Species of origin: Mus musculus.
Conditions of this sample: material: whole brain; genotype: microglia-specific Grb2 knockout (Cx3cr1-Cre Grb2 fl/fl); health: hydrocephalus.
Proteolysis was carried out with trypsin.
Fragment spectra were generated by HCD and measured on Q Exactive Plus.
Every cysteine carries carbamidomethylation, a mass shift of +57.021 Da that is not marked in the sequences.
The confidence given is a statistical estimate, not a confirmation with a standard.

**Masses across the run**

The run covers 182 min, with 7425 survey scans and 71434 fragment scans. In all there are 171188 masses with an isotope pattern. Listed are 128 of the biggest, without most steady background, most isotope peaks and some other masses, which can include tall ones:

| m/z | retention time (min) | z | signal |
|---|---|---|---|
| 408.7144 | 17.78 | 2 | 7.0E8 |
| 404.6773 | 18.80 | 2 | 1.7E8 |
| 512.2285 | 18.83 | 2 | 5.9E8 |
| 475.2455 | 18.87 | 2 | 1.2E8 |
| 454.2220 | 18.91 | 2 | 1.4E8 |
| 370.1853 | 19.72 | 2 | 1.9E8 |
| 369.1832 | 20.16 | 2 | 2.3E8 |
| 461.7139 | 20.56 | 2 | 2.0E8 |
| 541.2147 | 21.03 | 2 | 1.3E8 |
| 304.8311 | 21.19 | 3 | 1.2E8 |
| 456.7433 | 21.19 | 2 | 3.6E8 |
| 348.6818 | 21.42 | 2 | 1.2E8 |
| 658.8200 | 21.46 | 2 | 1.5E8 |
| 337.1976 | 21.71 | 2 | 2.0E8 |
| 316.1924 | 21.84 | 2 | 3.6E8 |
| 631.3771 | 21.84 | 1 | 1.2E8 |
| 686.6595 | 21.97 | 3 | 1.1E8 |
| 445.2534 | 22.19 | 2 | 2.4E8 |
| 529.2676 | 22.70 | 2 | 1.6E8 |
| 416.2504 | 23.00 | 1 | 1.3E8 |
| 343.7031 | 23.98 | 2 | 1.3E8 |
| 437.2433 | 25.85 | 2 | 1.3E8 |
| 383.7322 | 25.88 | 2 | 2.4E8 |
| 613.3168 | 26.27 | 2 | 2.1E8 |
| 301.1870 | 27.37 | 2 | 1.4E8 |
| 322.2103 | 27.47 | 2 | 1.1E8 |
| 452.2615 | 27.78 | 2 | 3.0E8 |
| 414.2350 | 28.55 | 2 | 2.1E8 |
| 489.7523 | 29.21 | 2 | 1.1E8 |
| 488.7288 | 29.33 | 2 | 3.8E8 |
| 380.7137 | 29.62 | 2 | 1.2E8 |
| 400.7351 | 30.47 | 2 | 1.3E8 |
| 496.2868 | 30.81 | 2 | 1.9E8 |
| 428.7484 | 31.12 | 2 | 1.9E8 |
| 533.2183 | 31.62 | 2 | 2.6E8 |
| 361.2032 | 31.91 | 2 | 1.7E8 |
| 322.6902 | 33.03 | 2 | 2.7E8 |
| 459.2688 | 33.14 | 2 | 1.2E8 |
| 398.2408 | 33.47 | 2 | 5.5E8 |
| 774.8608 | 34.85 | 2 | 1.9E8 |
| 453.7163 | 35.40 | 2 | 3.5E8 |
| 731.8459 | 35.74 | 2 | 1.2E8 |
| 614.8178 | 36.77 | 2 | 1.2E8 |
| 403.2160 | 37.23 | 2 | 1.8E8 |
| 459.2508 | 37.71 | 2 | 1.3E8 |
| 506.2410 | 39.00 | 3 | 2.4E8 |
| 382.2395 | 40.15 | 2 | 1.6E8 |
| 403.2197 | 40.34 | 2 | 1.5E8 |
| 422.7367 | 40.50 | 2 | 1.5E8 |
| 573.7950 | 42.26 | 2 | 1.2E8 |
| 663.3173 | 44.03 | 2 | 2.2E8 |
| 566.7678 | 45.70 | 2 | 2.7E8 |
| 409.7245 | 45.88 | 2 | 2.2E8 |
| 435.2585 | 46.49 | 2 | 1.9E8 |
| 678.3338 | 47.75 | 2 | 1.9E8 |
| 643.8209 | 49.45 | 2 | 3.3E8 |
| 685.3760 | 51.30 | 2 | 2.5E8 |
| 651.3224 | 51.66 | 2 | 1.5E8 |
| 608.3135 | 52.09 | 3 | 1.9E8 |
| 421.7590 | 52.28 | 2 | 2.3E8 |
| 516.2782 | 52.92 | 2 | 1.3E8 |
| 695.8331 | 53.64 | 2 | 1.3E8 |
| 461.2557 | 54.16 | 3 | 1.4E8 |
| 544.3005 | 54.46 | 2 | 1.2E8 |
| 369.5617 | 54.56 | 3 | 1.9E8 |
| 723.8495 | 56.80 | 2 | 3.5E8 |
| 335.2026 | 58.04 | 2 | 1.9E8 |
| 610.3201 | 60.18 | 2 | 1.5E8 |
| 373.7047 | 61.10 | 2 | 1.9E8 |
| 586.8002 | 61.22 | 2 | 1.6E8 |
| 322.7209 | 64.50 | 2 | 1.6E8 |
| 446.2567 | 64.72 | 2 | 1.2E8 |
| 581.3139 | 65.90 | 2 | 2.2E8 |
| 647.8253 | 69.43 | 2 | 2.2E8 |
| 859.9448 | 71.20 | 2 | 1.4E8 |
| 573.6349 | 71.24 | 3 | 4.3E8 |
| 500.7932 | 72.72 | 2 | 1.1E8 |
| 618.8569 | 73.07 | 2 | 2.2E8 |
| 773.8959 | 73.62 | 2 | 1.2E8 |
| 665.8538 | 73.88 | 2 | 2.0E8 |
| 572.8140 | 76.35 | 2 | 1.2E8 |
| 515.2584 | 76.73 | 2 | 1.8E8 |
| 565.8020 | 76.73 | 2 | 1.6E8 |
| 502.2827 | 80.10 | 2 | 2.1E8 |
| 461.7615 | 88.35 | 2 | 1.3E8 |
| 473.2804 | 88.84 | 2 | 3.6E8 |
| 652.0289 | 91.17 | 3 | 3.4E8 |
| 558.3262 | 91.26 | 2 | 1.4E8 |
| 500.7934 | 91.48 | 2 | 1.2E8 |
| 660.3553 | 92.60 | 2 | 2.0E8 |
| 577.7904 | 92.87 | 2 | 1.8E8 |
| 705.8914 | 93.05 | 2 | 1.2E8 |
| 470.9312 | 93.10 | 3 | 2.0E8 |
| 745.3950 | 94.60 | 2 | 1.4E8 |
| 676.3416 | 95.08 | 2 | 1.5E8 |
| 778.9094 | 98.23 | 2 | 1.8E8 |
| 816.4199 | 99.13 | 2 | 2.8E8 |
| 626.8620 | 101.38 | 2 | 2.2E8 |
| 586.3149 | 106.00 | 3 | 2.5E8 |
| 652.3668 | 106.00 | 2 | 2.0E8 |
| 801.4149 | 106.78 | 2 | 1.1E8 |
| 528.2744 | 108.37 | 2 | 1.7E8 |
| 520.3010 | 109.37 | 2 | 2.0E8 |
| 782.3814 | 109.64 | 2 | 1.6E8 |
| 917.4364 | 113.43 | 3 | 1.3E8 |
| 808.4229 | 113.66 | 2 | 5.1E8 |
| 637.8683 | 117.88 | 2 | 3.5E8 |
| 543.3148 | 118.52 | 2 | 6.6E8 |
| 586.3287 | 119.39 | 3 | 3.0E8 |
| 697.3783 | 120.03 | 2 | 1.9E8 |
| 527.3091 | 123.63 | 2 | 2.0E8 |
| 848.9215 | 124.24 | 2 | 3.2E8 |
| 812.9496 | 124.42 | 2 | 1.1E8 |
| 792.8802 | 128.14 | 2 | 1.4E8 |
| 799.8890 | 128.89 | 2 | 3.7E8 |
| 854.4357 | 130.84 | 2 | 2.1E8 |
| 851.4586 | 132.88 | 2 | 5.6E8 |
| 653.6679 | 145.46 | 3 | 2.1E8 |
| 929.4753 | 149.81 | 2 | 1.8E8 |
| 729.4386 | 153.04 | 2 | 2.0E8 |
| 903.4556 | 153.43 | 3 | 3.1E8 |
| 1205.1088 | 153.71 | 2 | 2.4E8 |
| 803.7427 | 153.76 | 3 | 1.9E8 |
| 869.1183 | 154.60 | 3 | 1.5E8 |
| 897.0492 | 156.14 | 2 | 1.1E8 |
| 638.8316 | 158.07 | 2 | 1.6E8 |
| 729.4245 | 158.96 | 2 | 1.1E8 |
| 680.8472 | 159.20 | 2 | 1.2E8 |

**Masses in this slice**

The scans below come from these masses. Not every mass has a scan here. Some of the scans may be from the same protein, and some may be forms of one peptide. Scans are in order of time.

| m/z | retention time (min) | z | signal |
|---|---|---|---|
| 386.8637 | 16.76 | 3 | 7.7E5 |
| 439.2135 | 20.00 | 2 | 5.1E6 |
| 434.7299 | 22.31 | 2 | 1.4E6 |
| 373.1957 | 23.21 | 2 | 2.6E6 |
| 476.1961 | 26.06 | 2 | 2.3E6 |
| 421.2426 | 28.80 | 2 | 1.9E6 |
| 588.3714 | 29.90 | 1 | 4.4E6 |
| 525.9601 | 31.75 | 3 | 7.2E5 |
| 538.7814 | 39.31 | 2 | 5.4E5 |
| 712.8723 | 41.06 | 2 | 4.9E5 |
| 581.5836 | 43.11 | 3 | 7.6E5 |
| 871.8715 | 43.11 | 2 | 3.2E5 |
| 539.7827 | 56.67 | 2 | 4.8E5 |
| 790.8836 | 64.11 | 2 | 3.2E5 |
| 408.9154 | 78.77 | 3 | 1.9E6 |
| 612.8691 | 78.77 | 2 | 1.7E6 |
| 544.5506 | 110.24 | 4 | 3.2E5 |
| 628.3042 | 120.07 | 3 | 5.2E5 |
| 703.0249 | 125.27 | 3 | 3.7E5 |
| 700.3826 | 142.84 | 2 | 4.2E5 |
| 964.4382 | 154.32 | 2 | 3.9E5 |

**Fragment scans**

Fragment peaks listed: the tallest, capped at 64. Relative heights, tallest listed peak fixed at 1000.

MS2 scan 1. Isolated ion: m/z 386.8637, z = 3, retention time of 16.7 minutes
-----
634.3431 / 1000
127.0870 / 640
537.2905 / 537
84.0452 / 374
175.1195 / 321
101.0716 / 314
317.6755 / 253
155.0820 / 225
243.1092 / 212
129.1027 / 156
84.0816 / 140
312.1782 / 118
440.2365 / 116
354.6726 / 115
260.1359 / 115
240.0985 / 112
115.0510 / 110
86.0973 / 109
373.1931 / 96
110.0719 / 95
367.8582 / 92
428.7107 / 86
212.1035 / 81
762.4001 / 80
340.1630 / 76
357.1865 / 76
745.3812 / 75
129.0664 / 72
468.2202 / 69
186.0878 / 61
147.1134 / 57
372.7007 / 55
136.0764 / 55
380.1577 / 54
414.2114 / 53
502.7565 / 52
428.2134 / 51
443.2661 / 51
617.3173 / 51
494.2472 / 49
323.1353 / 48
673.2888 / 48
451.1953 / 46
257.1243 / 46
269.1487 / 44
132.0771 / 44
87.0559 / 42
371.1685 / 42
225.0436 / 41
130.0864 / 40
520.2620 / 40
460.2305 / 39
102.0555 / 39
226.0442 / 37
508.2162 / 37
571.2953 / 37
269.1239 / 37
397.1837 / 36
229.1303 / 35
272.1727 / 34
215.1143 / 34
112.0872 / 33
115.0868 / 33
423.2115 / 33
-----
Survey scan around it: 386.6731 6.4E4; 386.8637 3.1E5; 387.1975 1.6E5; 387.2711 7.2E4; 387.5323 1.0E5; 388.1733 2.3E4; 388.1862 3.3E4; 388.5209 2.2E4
Fragment matches:
175.1195	y1
312.1782	y2
440.2365	y3
537.2905	y4
269.1487	y4++
634.3431	y5
317.6755	y5++
762.4001	y6
502.7565	y9++
367.8582	y10+++
155.0820	b2
212.1035	b3
269.1239	b4
397.1837	b5
423.2115	y3-NH3
520.2620	y4-NH3
617.3173	y5-NH3
745.3812	y6-NH3
373.1931	y6-NH3++
494.2472	y9-NH3++
380.1577	b5-NH3
508.2162	b6-NH3
127.0870	a2
87.0559	internal GG-CO
115.0510	internal GG
186.0878	internal GQ
229.1303	internal QQ-CO
243.1092	internal GGQ
257.1243	internal QQ
340.1630	internal PGGQ
371.1685	internal GGQQ
460.2305	internal PPQH
468.2202	internal PGGQQ
84.0452	imm Q-NH3
101.0716	imm Q
110.0719	imm H
112.0872	imm R-NH3
Best match: GPGGQQPPQHR [0.99]

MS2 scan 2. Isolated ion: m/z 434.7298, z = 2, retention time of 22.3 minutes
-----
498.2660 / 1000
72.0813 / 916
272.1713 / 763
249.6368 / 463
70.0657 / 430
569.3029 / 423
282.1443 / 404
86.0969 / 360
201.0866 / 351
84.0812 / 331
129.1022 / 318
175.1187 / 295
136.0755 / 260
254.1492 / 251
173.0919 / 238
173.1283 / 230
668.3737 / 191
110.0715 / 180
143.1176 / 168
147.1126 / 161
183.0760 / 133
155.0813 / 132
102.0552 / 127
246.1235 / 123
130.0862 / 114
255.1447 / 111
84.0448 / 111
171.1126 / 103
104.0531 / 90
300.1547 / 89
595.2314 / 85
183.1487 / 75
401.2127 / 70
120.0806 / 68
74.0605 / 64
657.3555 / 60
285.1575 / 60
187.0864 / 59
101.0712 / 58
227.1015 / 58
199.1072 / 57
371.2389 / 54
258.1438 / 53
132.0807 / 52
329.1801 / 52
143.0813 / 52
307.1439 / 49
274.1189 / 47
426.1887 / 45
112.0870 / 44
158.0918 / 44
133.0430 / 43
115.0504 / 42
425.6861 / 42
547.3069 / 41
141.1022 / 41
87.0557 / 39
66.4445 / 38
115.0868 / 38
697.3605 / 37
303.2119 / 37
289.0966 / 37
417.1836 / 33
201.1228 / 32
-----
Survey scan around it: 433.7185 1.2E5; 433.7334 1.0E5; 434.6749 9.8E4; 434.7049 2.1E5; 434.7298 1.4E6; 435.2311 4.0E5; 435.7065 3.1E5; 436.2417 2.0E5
Fragment matches:
175.1187	y1
272.1713	y2
401.2127	y3
498.2660	y4
249.6368	y4++
569.3029	y5
285.1575	y5++
668.3737	y6
201.0866	b2
300.1547	b3
158.0918	y1-NH3
255.1447	y2-NH3
183.0760	b2-H2O
282.1443	b3-H2O
102.0552	a1
173.0919	a2
143.1176	internal AV-CO
171.1126	internal AV
199.1072	internal PE-CO
227.1015	internal PE
70.0657	imm P
72.0813	imm V
84.0448	imm E-H2O
112.0870	imm R-NH3
Best match: EAVAPEPR [0.99]

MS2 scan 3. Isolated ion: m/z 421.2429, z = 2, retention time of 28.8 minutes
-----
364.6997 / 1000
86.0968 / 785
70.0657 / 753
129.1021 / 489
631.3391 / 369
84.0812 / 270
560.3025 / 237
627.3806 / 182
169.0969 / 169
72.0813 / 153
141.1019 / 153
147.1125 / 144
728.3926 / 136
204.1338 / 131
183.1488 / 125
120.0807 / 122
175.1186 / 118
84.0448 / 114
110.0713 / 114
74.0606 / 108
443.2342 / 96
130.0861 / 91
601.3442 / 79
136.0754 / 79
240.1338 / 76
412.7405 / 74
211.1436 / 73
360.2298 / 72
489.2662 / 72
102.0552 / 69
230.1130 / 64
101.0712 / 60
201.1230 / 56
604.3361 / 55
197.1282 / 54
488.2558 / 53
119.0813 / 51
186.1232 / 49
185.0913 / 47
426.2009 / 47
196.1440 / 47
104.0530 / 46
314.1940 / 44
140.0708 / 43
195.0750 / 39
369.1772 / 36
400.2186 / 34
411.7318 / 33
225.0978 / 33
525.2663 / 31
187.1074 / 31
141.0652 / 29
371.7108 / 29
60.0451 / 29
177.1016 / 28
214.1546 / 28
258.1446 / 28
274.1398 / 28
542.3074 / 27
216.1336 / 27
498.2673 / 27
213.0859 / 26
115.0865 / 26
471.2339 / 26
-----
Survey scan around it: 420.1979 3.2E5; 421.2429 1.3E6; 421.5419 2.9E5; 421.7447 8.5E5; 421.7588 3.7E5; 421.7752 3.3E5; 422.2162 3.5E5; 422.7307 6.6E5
Fragment matches:
147.1125	y1
204.1338	y2
489.2662	y5
560.3025	y6
631.3391	y7
728.3926	y8
364.6997	y8++
211.1436	b2
129.1021	y1-H2O
130.0861	y1-NH3
186.1232	y2-H2O
187.1074	y2-NH3
183.1488	a2
141.1019	internal PA-CO
169.0969	internal PA
240.1338	internal PAA
369.1772	internal PAAE
426.2009	internal PAAEG
525.2663	internal PAAEGV
70.0657	imm P
72.0813	imm V
84.0448	imm E-H2O
84.0812	imm K-NH3
86.0968	imm L/I
102.0552	imm E
Best match: LPAAEGVGK [0.99]

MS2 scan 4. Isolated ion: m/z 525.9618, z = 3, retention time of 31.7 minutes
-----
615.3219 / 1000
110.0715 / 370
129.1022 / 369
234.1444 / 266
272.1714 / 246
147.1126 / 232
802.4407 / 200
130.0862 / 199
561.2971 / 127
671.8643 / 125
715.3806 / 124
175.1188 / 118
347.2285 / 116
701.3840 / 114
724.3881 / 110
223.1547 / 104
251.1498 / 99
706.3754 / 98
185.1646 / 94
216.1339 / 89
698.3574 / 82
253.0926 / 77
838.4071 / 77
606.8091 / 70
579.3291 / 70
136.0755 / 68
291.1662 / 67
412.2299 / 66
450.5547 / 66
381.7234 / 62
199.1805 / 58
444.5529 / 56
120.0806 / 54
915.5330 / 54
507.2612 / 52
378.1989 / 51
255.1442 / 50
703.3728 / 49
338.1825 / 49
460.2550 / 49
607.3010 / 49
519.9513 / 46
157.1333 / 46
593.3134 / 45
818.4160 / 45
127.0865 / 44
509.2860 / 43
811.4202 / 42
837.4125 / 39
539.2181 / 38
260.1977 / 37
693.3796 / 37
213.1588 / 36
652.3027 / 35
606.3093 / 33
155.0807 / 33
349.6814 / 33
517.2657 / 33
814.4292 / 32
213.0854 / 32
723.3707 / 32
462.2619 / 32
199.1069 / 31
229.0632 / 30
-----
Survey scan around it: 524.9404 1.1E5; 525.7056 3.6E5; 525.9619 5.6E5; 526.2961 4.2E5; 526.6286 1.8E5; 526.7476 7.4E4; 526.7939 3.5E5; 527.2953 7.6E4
Fragment matches:
147.1126	y1
234.1444	y2
347.2285	y3
814.4292	y8
155.0807	b2
412.2299	b4
509.2860	b5
255.1442	b5++
381.7234	b7++
615.3219	b12++
671.8643	b13++
715.3806	b14++
129.1022	y1-H2O
130.0862	y1-NH3
216.1339	y2-H2O
606.8091	b12-NH3++
706.3754	b14-H2O++
127.0865	a2
519.9513	precursor-H2O+++
199.1069	internal PT
213.0854	internal PD
Best match: GPTRPPRPGTPDLSK [0.90]

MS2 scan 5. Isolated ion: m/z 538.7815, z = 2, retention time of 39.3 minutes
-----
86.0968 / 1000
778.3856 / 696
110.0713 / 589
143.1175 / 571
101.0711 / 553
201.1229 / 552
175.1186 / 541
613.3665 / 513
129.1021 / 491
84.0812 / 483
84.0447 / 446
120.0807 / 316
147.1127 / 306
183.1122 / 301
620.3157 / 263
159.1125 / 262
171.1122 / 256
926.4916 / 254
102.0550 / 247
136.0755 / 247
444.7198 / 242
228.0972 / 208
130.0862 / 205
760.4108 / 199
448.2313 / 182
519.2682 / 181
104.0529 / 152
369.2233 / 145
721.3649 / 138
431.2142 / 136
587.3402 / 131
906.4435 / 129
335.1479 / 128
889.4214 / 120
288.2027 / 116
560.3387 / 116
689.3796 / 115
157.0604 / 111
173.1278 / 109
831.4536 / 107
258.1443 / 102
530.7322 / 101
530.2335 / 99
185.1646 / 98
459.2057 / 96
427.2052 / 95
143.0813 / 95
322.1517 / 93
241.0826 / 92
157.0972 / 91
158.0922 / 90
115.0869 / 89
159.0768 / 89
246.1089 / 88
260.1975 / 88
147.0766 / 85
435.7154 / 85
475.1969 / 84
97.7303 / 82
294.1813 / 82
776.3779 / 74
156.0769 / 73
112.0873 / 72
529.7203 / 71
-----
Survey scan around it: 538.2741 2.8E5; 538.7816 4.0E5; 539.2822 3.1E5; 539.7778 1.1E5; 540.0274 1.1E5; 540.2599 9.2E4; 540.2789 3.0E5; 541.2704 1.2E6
Fragment matches:
175.1186	y1
335.1479	y2
448.2313	y3
519.2682	y4
620.3157	y5
721.3649	y6
778.3856	y7
906.4435	y8
171.1122	b2
158.0922	y1-NH3
889.4214	y8-NH3
444.7198	y8-H2O++
143.1175	a2
84.0447	imm Q-NH3
86.0968	imm L/I
101.0711	imm Q
112.0873	imm R-NH3
Best match: GLQGTTALCR [0.99]

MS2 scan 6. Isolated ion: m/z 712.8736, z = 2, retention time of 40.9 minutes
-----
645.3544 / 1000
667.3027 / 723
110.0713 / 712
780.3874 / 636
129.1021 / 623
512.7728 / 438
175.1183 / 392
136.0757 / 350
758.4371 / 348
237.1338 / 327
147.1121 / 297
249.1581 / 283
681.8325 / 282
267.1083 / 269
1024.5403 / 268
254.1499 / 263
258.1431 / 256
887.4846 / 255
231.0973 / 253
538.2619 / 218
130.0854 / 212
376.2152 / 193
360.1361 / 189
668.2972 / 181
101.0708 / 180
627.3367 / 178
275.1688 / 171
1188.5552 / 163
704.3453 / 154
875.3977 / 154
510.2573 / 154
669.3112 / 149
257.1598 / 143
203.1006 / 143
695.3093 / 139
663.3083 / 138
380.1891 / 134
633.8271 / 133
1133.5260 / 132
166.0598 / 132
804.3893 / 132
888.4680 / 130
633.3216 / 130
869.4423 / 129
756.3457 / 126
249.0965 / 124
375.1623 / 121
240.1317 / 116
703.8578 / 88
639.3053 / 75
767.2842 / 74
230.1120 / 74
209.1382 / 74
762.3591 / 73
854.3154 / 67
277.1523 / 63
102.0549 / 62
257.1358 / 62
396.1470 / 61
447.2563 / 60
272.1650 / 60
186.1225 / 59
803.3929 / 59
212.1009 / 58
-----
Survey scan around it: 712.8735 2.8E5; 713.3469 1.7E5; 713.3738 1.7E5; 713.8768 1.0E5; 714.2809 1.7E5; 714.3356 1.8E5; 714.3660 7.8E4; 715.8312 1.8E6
Fragment matches:
147.1121	y1
275.1688	y2
376.2152	y3
447.2563	y4
645.3544	y6
758.4371	y7
887.4846	y8
1024.5403	y9
512.7728	y9++
633.8271	y11++
272.1650	b3
538.2619	b5
667.3027	b6
780.3874	b7
129.1021	y1-H2O
130.0854	y1-NH3
257.1598	y2-H2O
258.1431	y2-NH3
627.3367	y6-H2O
254.1499	b3-H2O
639.3053	a6
703.8578	precursor-H2O++
704.3453	precursor-NH3++
212.1009	internal TQ-H2O
230.1120	internal TQ
249.0965	internal EH-H2O
267.1083	internal EH
380.1891	internal IEH
396.1470	internal EHE
101.0708	imm Q
102.0549	imm E
110.0713	imm H
Best match: ASIEHEIPTATQK [0.99]

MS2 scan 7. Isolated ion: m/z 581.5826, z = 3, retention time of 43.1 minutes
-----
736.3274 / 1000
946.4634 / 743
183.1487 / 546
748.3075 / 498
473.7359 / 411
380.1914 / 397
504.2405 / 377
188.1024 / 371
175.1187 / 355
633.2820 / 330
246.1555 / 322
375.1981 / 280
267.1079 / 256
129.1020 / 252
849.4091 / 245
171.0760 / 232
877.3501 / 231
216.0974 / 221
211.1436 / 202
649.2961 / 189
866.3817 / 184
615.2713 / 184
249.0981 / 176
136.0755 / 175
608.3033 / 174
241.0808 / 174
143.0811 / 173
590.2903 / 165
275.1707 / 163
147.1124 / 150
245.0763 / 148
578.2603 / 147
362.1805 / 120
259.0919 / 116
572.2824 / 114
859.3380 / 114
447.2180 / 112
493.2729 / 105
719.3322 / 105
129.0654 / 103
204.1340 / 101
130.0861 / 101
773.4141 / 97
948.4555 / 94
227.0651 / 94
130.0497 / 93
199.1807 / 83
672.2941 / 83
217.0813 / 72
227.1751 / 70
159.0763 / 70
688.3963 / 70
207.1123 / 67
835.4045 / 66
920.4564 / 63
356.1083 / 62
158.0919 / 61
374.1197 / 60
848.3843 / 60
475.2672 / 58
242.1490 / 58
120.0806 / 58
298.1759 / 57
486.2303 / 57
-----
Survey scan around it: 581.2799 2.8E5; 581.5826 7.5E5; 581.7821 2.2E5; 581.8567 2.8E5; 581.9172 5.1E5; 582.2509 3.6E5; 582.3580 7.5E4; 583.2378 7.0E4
Fragment matches:
175.1187	y1
246.1555	y2
375.1981	y3
188.1024	y3++
504.2405	y4
633.2820	y5
748.3075	y6
877.3501	y7
267.1079	b2
380.1914	b3
493.2729	b4
608.3033	b5
866.3817	b7
158.0919	y1-NH3
486.2303	y4-H2O
615.2713	y5-H2O
859.3380	y7-H2O
249.0981	b2-H2O
362.1805	b3-H2O
475.2672	b4-H2O
590.2903	b5-H2O
719.3322	b6-H2O
199.1807	internal LL-CO
217.0813	internal DE-CO
227.0651	internal DE-H2O
227.1751	internal LL
241.0808	internal EE-H2O
245.0763	internal DE
259.0919	internal EE
356.1083	internal DEE-H2O
374.1197	internal DEE
Best match: EHLLDEEEDEEEAR [0.99]
Further peaks fit a co-eluting peptide: NTPISAMGDAGK (2+), giving y1 147.1124, y2 204.1340, b2 216.0974, y3 275.1707, y5 447.2180, y6 578.2603, y7 649.2961, y8 736.3274, y9 849.4091, y10 946.4634

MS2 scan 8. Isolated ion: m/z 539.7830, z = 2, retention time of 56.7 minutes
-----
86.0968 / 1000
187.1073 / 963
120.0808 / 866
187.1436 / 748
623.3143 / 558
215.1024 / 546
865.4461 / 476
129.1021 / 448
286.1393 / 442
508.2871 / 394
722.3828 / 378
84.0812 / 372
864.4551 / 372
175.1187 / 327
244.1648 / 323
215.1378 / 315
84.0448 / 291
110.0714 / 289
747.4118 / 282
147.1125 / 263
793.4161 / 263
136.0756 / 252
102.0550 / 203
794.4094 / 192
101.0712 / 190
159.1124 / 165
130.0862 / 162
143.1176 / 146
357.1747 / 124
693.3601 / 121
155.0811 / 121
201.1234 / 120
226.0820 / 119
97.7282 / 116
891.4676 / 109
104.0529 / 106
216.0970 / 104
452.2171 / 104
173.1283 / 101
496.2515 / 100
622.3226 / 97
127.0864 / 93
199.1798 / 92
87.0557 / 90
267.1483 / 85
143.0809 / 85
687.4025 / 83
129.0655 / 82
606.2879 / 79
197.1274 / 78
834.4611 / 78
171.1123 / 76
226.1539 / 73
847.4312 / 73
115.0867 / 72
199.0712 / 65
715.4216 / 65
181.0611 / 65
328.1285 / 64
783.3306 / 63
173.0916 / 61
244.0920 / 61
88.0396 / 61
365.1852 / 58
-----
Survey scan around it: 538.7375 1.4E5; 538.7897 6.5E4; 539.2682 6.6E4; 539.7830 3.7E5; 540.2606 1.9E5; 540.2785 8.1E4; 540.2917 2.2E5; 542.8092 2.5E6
Fragment matches:
175.1187	y1
508.2871	y4
623.3143	y5
722.3828	y6
793.4161	y7
864.4551	y8
215.1024	b2
286.1393	b3
357.1747	b4
606.2879	y5-NH3
847.4312	y8-NH3
88.0396	a1
187.1073	a2
115.0867	internal AA-CO
143.0809	internal AA
143.1176	internal VA-CO
171.1123	internal VA
86.0968	imm L/I
136.0756	imm Y
Best match: DVAAVN[Deamidated]GLYR [0.99]

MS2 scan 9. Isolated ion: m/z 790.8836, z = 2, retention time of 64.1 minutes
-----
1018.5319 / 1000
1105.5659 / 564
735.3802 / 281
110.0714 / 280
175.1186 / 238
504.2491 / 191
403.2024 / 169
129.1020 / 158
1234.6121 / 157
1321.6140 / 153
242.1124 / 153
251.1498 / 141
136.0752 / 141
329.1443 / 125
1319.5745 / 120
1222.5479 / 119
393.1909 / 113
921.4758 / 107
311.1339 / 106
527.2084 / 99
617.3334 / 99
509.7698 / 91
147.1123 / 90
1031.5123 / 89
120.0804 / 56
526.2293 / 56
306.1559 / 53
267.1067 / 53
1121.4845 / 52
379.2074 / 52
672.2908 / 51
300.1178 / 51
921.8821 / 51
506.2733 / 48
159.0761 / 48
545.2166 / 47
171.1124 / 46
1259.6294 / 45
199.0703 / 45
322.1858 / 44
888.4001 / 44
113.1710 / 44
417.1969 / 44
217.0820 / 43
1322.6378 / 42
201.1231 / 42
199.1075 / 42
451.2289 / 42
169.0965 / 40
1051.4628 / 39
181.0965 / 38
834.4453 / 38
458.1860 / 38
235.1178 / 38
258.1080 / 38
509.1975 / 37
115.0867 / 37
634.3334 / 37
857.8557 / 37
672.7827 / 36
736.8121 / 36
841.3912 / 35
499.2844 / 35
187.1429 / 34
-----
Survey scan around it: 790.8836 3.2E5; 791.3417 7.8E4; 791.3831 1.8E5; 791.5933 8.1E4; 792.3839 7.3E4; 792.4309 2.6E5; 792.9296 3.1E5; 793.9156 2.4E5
Fragment matches:
175.1186	y1
306.1559	y2
393.1909	y3
506.2733	y4
634.3334	y5
735.3802	y6
834.4453	y7
921.4758	y8
1018.5319	y9
509.7698	y9++
1105.5659	y10
1234.6121	y11
159.0761	b2
242.1124	b3-H2O
329.1443	b4-H2O
458.1860	b5-H2O
545.2166	b6-H2O
199.0703	internal SE-H2O
201.1231	internal VT
217.0820	internal SE
Best match: GTTSESPSVTQLSMR [0.99]

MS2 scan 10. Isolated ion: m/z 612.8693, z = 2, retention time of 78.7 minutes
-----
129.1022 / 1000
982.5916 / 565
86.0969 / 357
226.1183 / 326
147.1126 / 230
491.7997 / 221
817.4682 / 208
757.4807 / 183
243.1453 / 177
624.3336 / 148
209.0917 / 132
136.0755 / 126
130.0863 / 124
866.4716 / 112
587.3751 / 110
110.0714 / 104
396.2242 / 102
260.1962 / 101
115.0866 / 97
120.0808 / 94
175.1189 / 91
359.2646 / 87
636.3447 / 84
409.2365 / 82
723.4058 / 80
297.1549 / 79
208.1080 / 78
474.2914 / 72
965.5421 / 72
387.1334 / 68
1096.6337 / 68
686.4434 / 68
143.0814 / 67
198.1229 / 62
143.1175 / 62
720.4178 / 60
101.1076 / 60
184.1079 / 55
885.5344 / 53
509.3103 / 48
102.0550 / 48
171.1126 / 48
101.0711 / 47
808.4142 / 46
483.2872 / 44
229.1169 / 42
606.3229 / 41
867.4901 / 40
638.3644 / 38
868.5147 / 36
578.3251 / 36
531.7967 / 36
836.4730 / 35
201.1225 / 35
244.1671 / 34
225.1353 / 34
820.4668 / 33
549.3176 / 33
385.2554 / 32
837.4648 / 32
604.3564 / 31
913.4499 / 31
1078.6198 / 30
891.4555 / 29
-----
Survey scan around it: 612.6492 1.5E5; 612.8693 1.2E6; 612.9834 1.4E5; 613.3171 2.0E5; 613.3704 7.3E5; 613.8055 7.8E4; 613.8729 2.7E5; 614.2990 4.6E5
Fragment matches:
147.1126	y1
260.1962	y2
359.2646	y3
474.2914	y4
587.3751	y5
686.4434	y6
757.4807	y7
885.5344	y8
982.5916	y9
491.7997	y9++
1096.6337	y10
243.1453	b2
638.3644	b6
866.4716	b8
965.5421	b9
1078.6198	b10
129.1022	y1-H2O
130.0863	y1-NH3
868.5147	y8-NH3
483.2872	y9-NH3++
225.1353	b2-H2O
226.1183	b2-NH3
101.1076	a1
604.3564	precursor-NH3++
143.1175	internal AV-CO
171.1126	internal AV
201.1225	internal LD-CO
229.1169	internal LD
297.1549	internal PQA
396.2242	internal PQAV
509.3103	internal PQAVL
624.3336	internal PQAVLD
86.0969	imm L/I
101.0711	imm Q
Best match: KNPQAVLDVLK [0.99]

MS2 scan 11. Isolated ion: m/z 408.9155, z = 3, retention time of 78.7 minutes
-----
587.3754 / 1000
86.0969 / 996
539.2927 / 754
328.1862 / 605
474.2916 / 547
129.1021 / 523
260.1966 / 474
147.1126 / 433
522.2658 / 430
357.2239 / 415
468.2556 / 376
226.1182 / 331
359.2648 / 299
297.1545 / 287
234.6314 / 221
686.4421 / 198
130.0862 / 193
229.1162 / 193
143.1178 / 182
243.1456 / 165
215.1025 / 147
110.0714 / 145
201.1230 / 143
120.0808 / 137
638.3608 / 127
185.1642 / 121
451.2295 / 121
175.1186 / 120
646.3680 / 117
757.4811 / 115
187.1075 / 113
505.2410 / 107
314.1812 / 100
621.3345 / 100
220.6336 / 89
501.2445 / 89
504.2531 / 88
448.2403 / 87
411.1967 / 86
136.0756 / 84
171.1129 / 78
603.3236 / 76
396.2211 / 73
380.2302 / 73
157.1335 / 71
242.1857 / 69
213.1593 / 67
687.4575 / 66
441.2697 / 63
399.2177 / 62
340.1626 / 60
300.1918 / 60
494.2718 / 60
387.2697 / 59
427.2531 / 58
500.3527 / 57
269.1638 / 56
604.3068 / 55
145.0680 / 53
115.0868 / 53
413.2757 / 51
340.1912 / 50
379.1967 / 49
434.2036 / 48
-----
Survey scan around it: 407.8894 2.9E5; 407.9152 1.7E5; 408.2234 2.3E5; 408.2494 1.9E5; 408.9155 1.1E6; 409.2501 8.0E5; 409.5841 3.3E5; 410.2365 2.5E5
Same neutral mass as scan 10, in a different charge state and at about the same time. The peaks in common include that scan's b6, y1, y2, y3, y4, y5, y6 and y7.
Fragment matches:
147.1126	y1
260.1966	y2
359.2648	y3
474.2916	y4
587.3754	y5
686.4421	y6
757.4811	y7
243.1456	b2
468.2556	b4
234.6314	b4++
539.2927	b5
638.3608	b6
129.1021	y1-H2O
130.0862	y1-NH3
242.1857	y2-H2O
226.1182	b2-NH3
451.2295	b4-NH3
522.2658	b5-NH3
621.3345	b6-NH3
143.1178	internal AV-CO
171.1129	internal AV
185.1642	internal VL-CO
187.1075	internal DV-CO
201.1230	internal LD-CO
213.1593	internal VL
215.1025	internal DV
229.1162	internal LD
297.1545	internal PQA
328.1862	internal VLD
340.1626	internal NPQ
396.2211	internal PQAV
411.1967	internal NPQA
427.2531	internal VLDV
441.2697	internal LDVL
86.0969	imm L/I
Best match: KNPQAVLDVLK [0.99]

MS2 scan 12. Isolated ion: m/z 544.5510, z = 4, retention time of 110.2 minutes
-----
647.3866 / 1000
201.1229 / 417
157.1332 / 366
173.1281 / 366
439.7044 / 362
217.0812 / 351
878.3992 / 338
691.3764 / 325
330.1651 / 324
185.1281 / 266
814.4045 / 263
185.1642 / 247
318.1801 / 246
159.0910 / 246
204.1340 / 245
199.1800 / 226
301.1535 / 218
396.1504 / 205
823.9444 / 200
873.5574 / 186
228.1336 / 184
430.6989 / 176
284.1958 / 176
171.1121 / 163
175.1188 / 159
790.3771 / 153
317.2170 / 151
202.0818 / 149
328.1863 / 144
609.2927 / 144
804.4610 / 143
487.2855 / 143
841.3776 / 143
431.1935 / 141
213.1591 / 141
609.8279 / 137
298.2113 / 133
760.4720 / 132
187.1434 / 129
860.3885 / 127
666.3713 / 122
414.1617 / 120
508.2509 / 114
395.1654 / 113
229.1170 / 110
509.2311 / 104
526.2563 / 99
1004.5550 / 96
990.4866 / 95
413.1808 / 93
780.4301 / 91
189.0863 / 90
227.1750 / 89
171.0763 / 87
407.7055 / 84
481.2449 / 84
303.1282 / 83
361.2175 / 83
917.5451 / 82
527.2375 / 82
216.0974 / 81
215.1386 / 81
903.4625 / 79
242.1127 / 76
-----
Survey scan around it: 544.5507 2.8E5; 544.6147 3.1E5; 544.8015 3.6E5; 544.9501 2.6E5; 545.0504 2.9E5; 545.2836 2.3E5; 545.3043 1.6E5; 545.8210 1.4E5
Fragment matches:
204.1340	y2
317.2170	y3
609.8279	y11++
666.3713	y12++
780.4301	y14++
823.9444	y15++
201.1229	b2
173.1281	a2
Best match: LSNTLSLDIHENHSLALLGK [0.90]

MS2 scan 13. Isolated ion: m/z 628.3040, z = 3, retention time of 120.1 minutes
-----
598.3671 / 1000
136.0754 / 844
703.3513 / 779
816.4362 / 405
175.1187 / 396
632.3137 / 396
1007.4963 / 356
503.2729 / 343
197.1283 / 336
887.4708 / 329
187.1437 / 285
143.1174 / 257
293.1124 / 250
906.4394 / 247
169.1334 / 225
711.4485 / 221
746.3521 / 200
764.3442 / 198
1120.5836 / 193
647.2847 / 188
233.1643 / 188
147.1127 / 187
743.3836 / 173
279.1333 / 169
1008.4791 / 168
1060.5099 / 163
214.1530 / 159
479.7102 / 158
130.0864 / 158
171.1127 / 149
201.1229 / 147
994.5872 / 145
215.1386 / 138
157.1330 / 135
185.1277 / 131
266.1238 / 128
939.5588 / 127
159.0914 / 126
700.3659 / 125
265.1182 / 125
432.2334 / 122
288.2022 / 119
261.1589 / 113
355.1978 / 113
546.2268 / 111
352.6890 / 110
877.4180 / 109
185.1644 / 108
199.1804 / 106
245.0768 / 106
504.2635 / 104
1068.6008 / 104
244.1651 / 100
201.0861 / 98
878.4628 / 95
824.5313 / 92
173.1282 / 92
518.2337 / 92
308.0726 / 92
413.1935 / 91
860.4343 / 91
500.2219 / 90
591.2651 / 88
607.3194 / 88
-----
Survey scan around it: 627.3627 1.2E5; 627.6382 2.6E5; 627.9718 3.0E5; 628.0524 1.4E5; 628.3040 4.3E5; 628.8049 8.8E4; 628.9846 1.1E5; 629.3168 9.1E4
Fragment matches:
147.1127	y1
244.1651	y2
743.3836	y6
906.4394	y7
1007.4963	y8
1120.5836	y9
130.0864	y1-NH3
355.1978	y3-NH3
197.1283	a2
413.1935	internal FHQ
500.2219	internal SFHQ
136.0754	imm Y
Best match: [Gln->pyro-Glu]-QLYEM[Oxidation]VLTYSFHQPK [0.90]
Further peaks fit a co-eluting peptide: GMEDLIPLVNR (2+), giving y1 175.1187, b5 546.2268, y5 598.3671, y6 711.4485, y7 824.5313, y8 939.5588, y9 1068.6008

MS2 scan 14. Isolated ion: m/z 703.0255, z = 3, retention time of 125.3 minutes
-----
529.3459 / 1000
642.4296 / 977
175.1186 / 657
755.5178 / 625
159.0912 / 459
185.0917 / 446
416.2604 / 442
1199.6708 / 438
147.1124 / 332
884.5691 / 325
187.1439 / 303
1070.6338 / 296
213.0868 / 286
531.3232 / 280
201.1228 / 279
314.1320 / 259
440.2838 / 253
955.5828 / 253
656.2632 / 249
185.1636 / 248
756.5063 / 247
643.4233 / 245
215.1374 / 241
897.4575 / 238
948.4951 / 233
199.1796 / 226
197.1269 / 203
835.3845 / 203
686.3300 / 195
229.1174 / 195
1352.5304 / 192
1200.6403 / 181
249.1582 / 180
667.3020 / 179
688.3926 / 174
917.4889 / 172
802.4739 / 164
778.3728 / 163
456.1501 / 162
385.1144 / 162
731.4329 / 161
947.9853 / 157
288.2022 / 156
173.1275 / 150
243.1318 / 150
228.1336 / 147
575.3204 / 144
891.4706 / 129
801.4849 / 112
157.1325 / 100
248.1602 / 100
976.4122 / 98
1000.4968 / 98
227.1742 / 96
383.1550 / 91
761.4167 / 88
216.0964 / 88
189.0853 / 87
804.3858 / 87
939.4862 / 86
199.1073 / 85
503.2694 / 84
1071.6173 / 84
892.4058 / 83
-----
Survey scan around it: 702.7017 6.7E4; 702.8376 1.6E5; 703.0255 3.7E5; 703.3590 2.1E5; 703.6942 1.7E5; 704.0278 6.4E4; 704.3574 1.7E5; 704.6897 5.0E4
Fragment matches:
175.1186	y1
288.2022	y2
416.2604	y3
529.3459	y4
642.4296	y5
755.5178	y6
884.5691	y7
955.5828	y8
1070.6338	y9
1199.6708	y10
897.4575	y15++
947.9853	y16++
213.0868	b2
314.1320	b3
1352.5304	b12
939.4862	y16-NH3++
383.1550	b4-H2O
185.0917	a2
189.0853	internal TS
199.1073	internal PT
199.1796	internal LL-CO
215.1374	internal EL-CO
227.1742	internal LL
243.1318	internal EL
948.4951	y16++ isotope
Best match: DPTSESYKEDAELLLQIR [0.99]

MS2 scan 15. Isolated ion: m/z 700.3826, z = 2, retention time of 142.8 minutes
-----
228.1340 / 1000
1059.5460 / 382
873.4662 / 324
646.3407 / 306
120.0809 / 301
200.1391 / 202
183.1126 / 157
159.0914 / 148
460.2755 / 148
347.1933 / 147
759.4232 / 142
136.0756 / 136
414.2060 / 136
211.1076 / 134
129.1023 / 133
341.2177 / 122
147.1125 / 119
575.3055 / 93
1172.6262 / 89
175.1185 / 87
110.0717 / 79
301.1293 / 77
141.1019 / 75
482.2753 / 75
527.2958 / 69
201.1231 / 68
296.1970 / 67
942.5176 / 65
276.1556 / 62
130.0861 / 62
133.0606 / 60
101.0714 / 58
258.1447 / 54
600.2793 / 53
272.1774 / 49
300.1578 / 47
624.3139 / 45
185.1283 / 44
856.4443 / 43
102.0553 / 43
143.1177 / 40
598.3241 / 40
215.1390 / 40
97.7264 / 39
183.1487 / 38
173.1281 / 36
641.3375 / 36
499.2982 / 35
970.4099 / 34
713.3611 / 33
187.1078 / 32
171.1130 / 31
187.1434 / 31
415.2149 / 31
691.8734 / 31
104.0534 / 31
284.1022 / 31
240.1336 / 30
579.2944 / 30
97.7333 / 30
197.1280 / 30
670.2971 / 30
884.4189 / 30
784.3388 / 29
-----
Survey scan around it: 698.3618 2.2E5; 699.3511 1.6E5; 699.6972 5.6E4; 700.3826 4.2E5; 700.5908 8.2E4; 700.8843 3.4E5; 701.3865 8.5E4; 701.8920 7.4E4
Fragment matches:
147.1125	y1
276.1556	y2
347.1933	y3
460.2755	y4
575.3055	y5
646.3407	y6
759.4232	y7
873.4662	y8
1059.5460	y9
1172.6262	y10
228.1340	b2
341.2177	b3
527.2958	b4
641.3375	b5
129.1023	y1-H2O
130.0861	y1-NH3
258.1447	y2-H2O
856.4443	y8-NH3
211.1076	b2-NH3
624.3139	b5-NH3
200.1391	a2
499.2982	a4
691.8734	precursor-NH3++
185.1283	internal IA
301.1293	internal WN
102.0553	imm E
159.0914	imm W
Best match: LNIWNIADIAEK [0.99]

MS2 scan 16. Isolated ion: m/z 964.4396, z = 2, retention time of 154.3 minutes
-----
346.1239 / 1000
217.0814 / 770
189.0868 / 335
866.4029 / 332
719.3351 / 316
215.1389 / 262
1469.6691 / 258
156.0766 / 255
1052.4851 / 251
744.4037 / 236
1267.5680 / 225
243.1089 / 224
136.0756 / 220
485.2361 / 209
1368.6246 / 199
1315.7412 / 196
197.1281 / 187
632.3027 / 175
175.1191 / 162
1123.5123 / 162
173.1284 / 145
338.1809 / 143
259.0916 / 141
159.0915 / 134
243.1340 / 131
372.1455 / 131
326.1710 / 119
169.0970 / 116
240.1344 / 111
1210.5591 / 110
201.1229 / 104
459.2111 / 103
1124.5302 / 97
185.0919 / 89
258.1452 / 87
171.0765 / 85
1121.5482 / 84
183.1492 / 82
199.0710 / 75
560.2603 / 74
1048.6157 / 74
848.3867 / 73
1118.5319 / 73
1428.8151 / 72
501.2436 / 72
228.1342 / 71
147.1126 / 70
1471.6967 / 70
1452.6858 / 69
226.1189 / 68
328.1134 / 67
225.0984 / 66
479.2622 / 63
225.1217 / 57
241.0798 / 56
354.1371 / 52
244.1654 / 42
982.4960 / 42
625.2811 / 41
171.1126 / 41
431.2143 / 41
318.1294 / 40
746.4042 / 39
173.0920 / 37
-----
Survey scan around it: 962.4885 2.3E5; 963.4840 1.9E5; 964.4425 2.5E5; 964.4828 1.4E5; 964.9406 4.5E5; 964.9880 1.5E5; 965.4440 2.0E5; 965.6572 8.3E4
Fragment matches:
156.0766	y1
243.1089	y2
372.1455	y3
485.2361	y4
632.3027	y5
719.3351	y6
866.4029	y7
1052.4851	y8
1123.5123	y9
1210.5591	y10
1267.5680	y11
1368.6246	y12
1469.6691	y13
217.0814	b2
346.1239	b3
459.2111	b4
560.2603	b5
225.0984	y2-H2O
354.1371	y3-H2O
848.3867	y7-H2O
625.2811	y11-H2O++
199.0710	b2-H2O
328.1134	b3-H2O
189.0868	a2
318.1294	a3
431.2143	a4
197.1281	internal IT-H2O
215.1389	internal IT
225.1217	internal EI-H2O
241.0798	internal EE-H2O
243.1340	internal EI
259.0916	internal EE
159.0915	imm W
Best match: SEEITTGSAWFSFLESH [0.99]

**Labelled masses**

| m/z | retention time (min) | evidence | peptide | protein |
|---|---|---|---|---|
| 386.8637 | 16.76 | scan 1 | GPGGQQPPQHR | Ppp1r9b |
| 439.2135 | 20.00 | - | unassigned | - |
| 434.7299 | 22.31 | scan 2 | EAVAPEPR | Ica1 |
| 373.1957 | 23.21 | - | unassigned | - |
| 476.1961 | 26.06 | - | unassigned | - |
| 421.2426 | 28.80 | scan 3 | LPAAEGVGK | Wdr7 |
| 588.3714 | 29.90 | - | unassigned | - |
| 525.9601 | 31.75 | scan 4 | GPTRPPRPGTPDLSK | Wdr7 |
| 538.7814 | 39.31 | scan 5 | GLQGTTALCR | Hemk2 |
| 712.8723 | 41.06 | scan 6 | ASIEHEIPTATQK | Ppp1r21 |
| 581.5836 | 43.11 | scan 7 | EHLLDEEEDEEEAR | Wdr7 |
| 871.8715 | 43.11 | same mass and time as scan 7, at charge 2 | EHLLDEEEDEEEAR | Wdr7 |
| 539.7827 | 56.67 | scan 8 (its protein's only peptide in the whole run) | DVAAVN[Deamidated]GLYR | Emc10 (rests on one peptide) |
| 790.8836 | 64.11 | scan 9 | GTTSESPSVTQLSMR | Ncoa7 |
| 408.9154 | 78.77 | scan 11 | KNPQAVLDVLK | Pak2 (or a close relative) |
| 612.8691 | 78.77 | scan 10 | KNPQAVLDVLK | Pak2 (or a close relative) |
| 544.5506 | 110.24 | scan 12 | LSNTLSLDIHENHSLALLGK | Tpp2 |
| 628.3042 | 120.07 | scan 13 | [Gln->pyro-Glu]-QLYEM[Oxidation]VLTYSFHQPK | Tpp2 |
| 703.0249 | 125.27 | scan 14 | DPTSESYKEDAELLLQIR | Sae1 |
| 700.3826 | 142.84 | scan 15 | LNIWNIADIAEK | Wdr7 |
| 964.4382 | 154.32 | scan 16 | SEEITTGSAWFSFLESH | Pea15 |

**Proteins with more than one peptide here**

- Scans 3, 4, 7 and 15: 4 peptides of WD repeat-containing protein 7 (Wdr7, Q920I9). These scans cover residues 353-364, 756-769, 869-877 and 917-931 of its 1489 residues.
- Scans 12 and 13: 2 peptides of Tripeptidyl-peptidase 2 (Tpp2, Q64514). These scans cover residues 818-832 and 914-933 of its 1262 residues.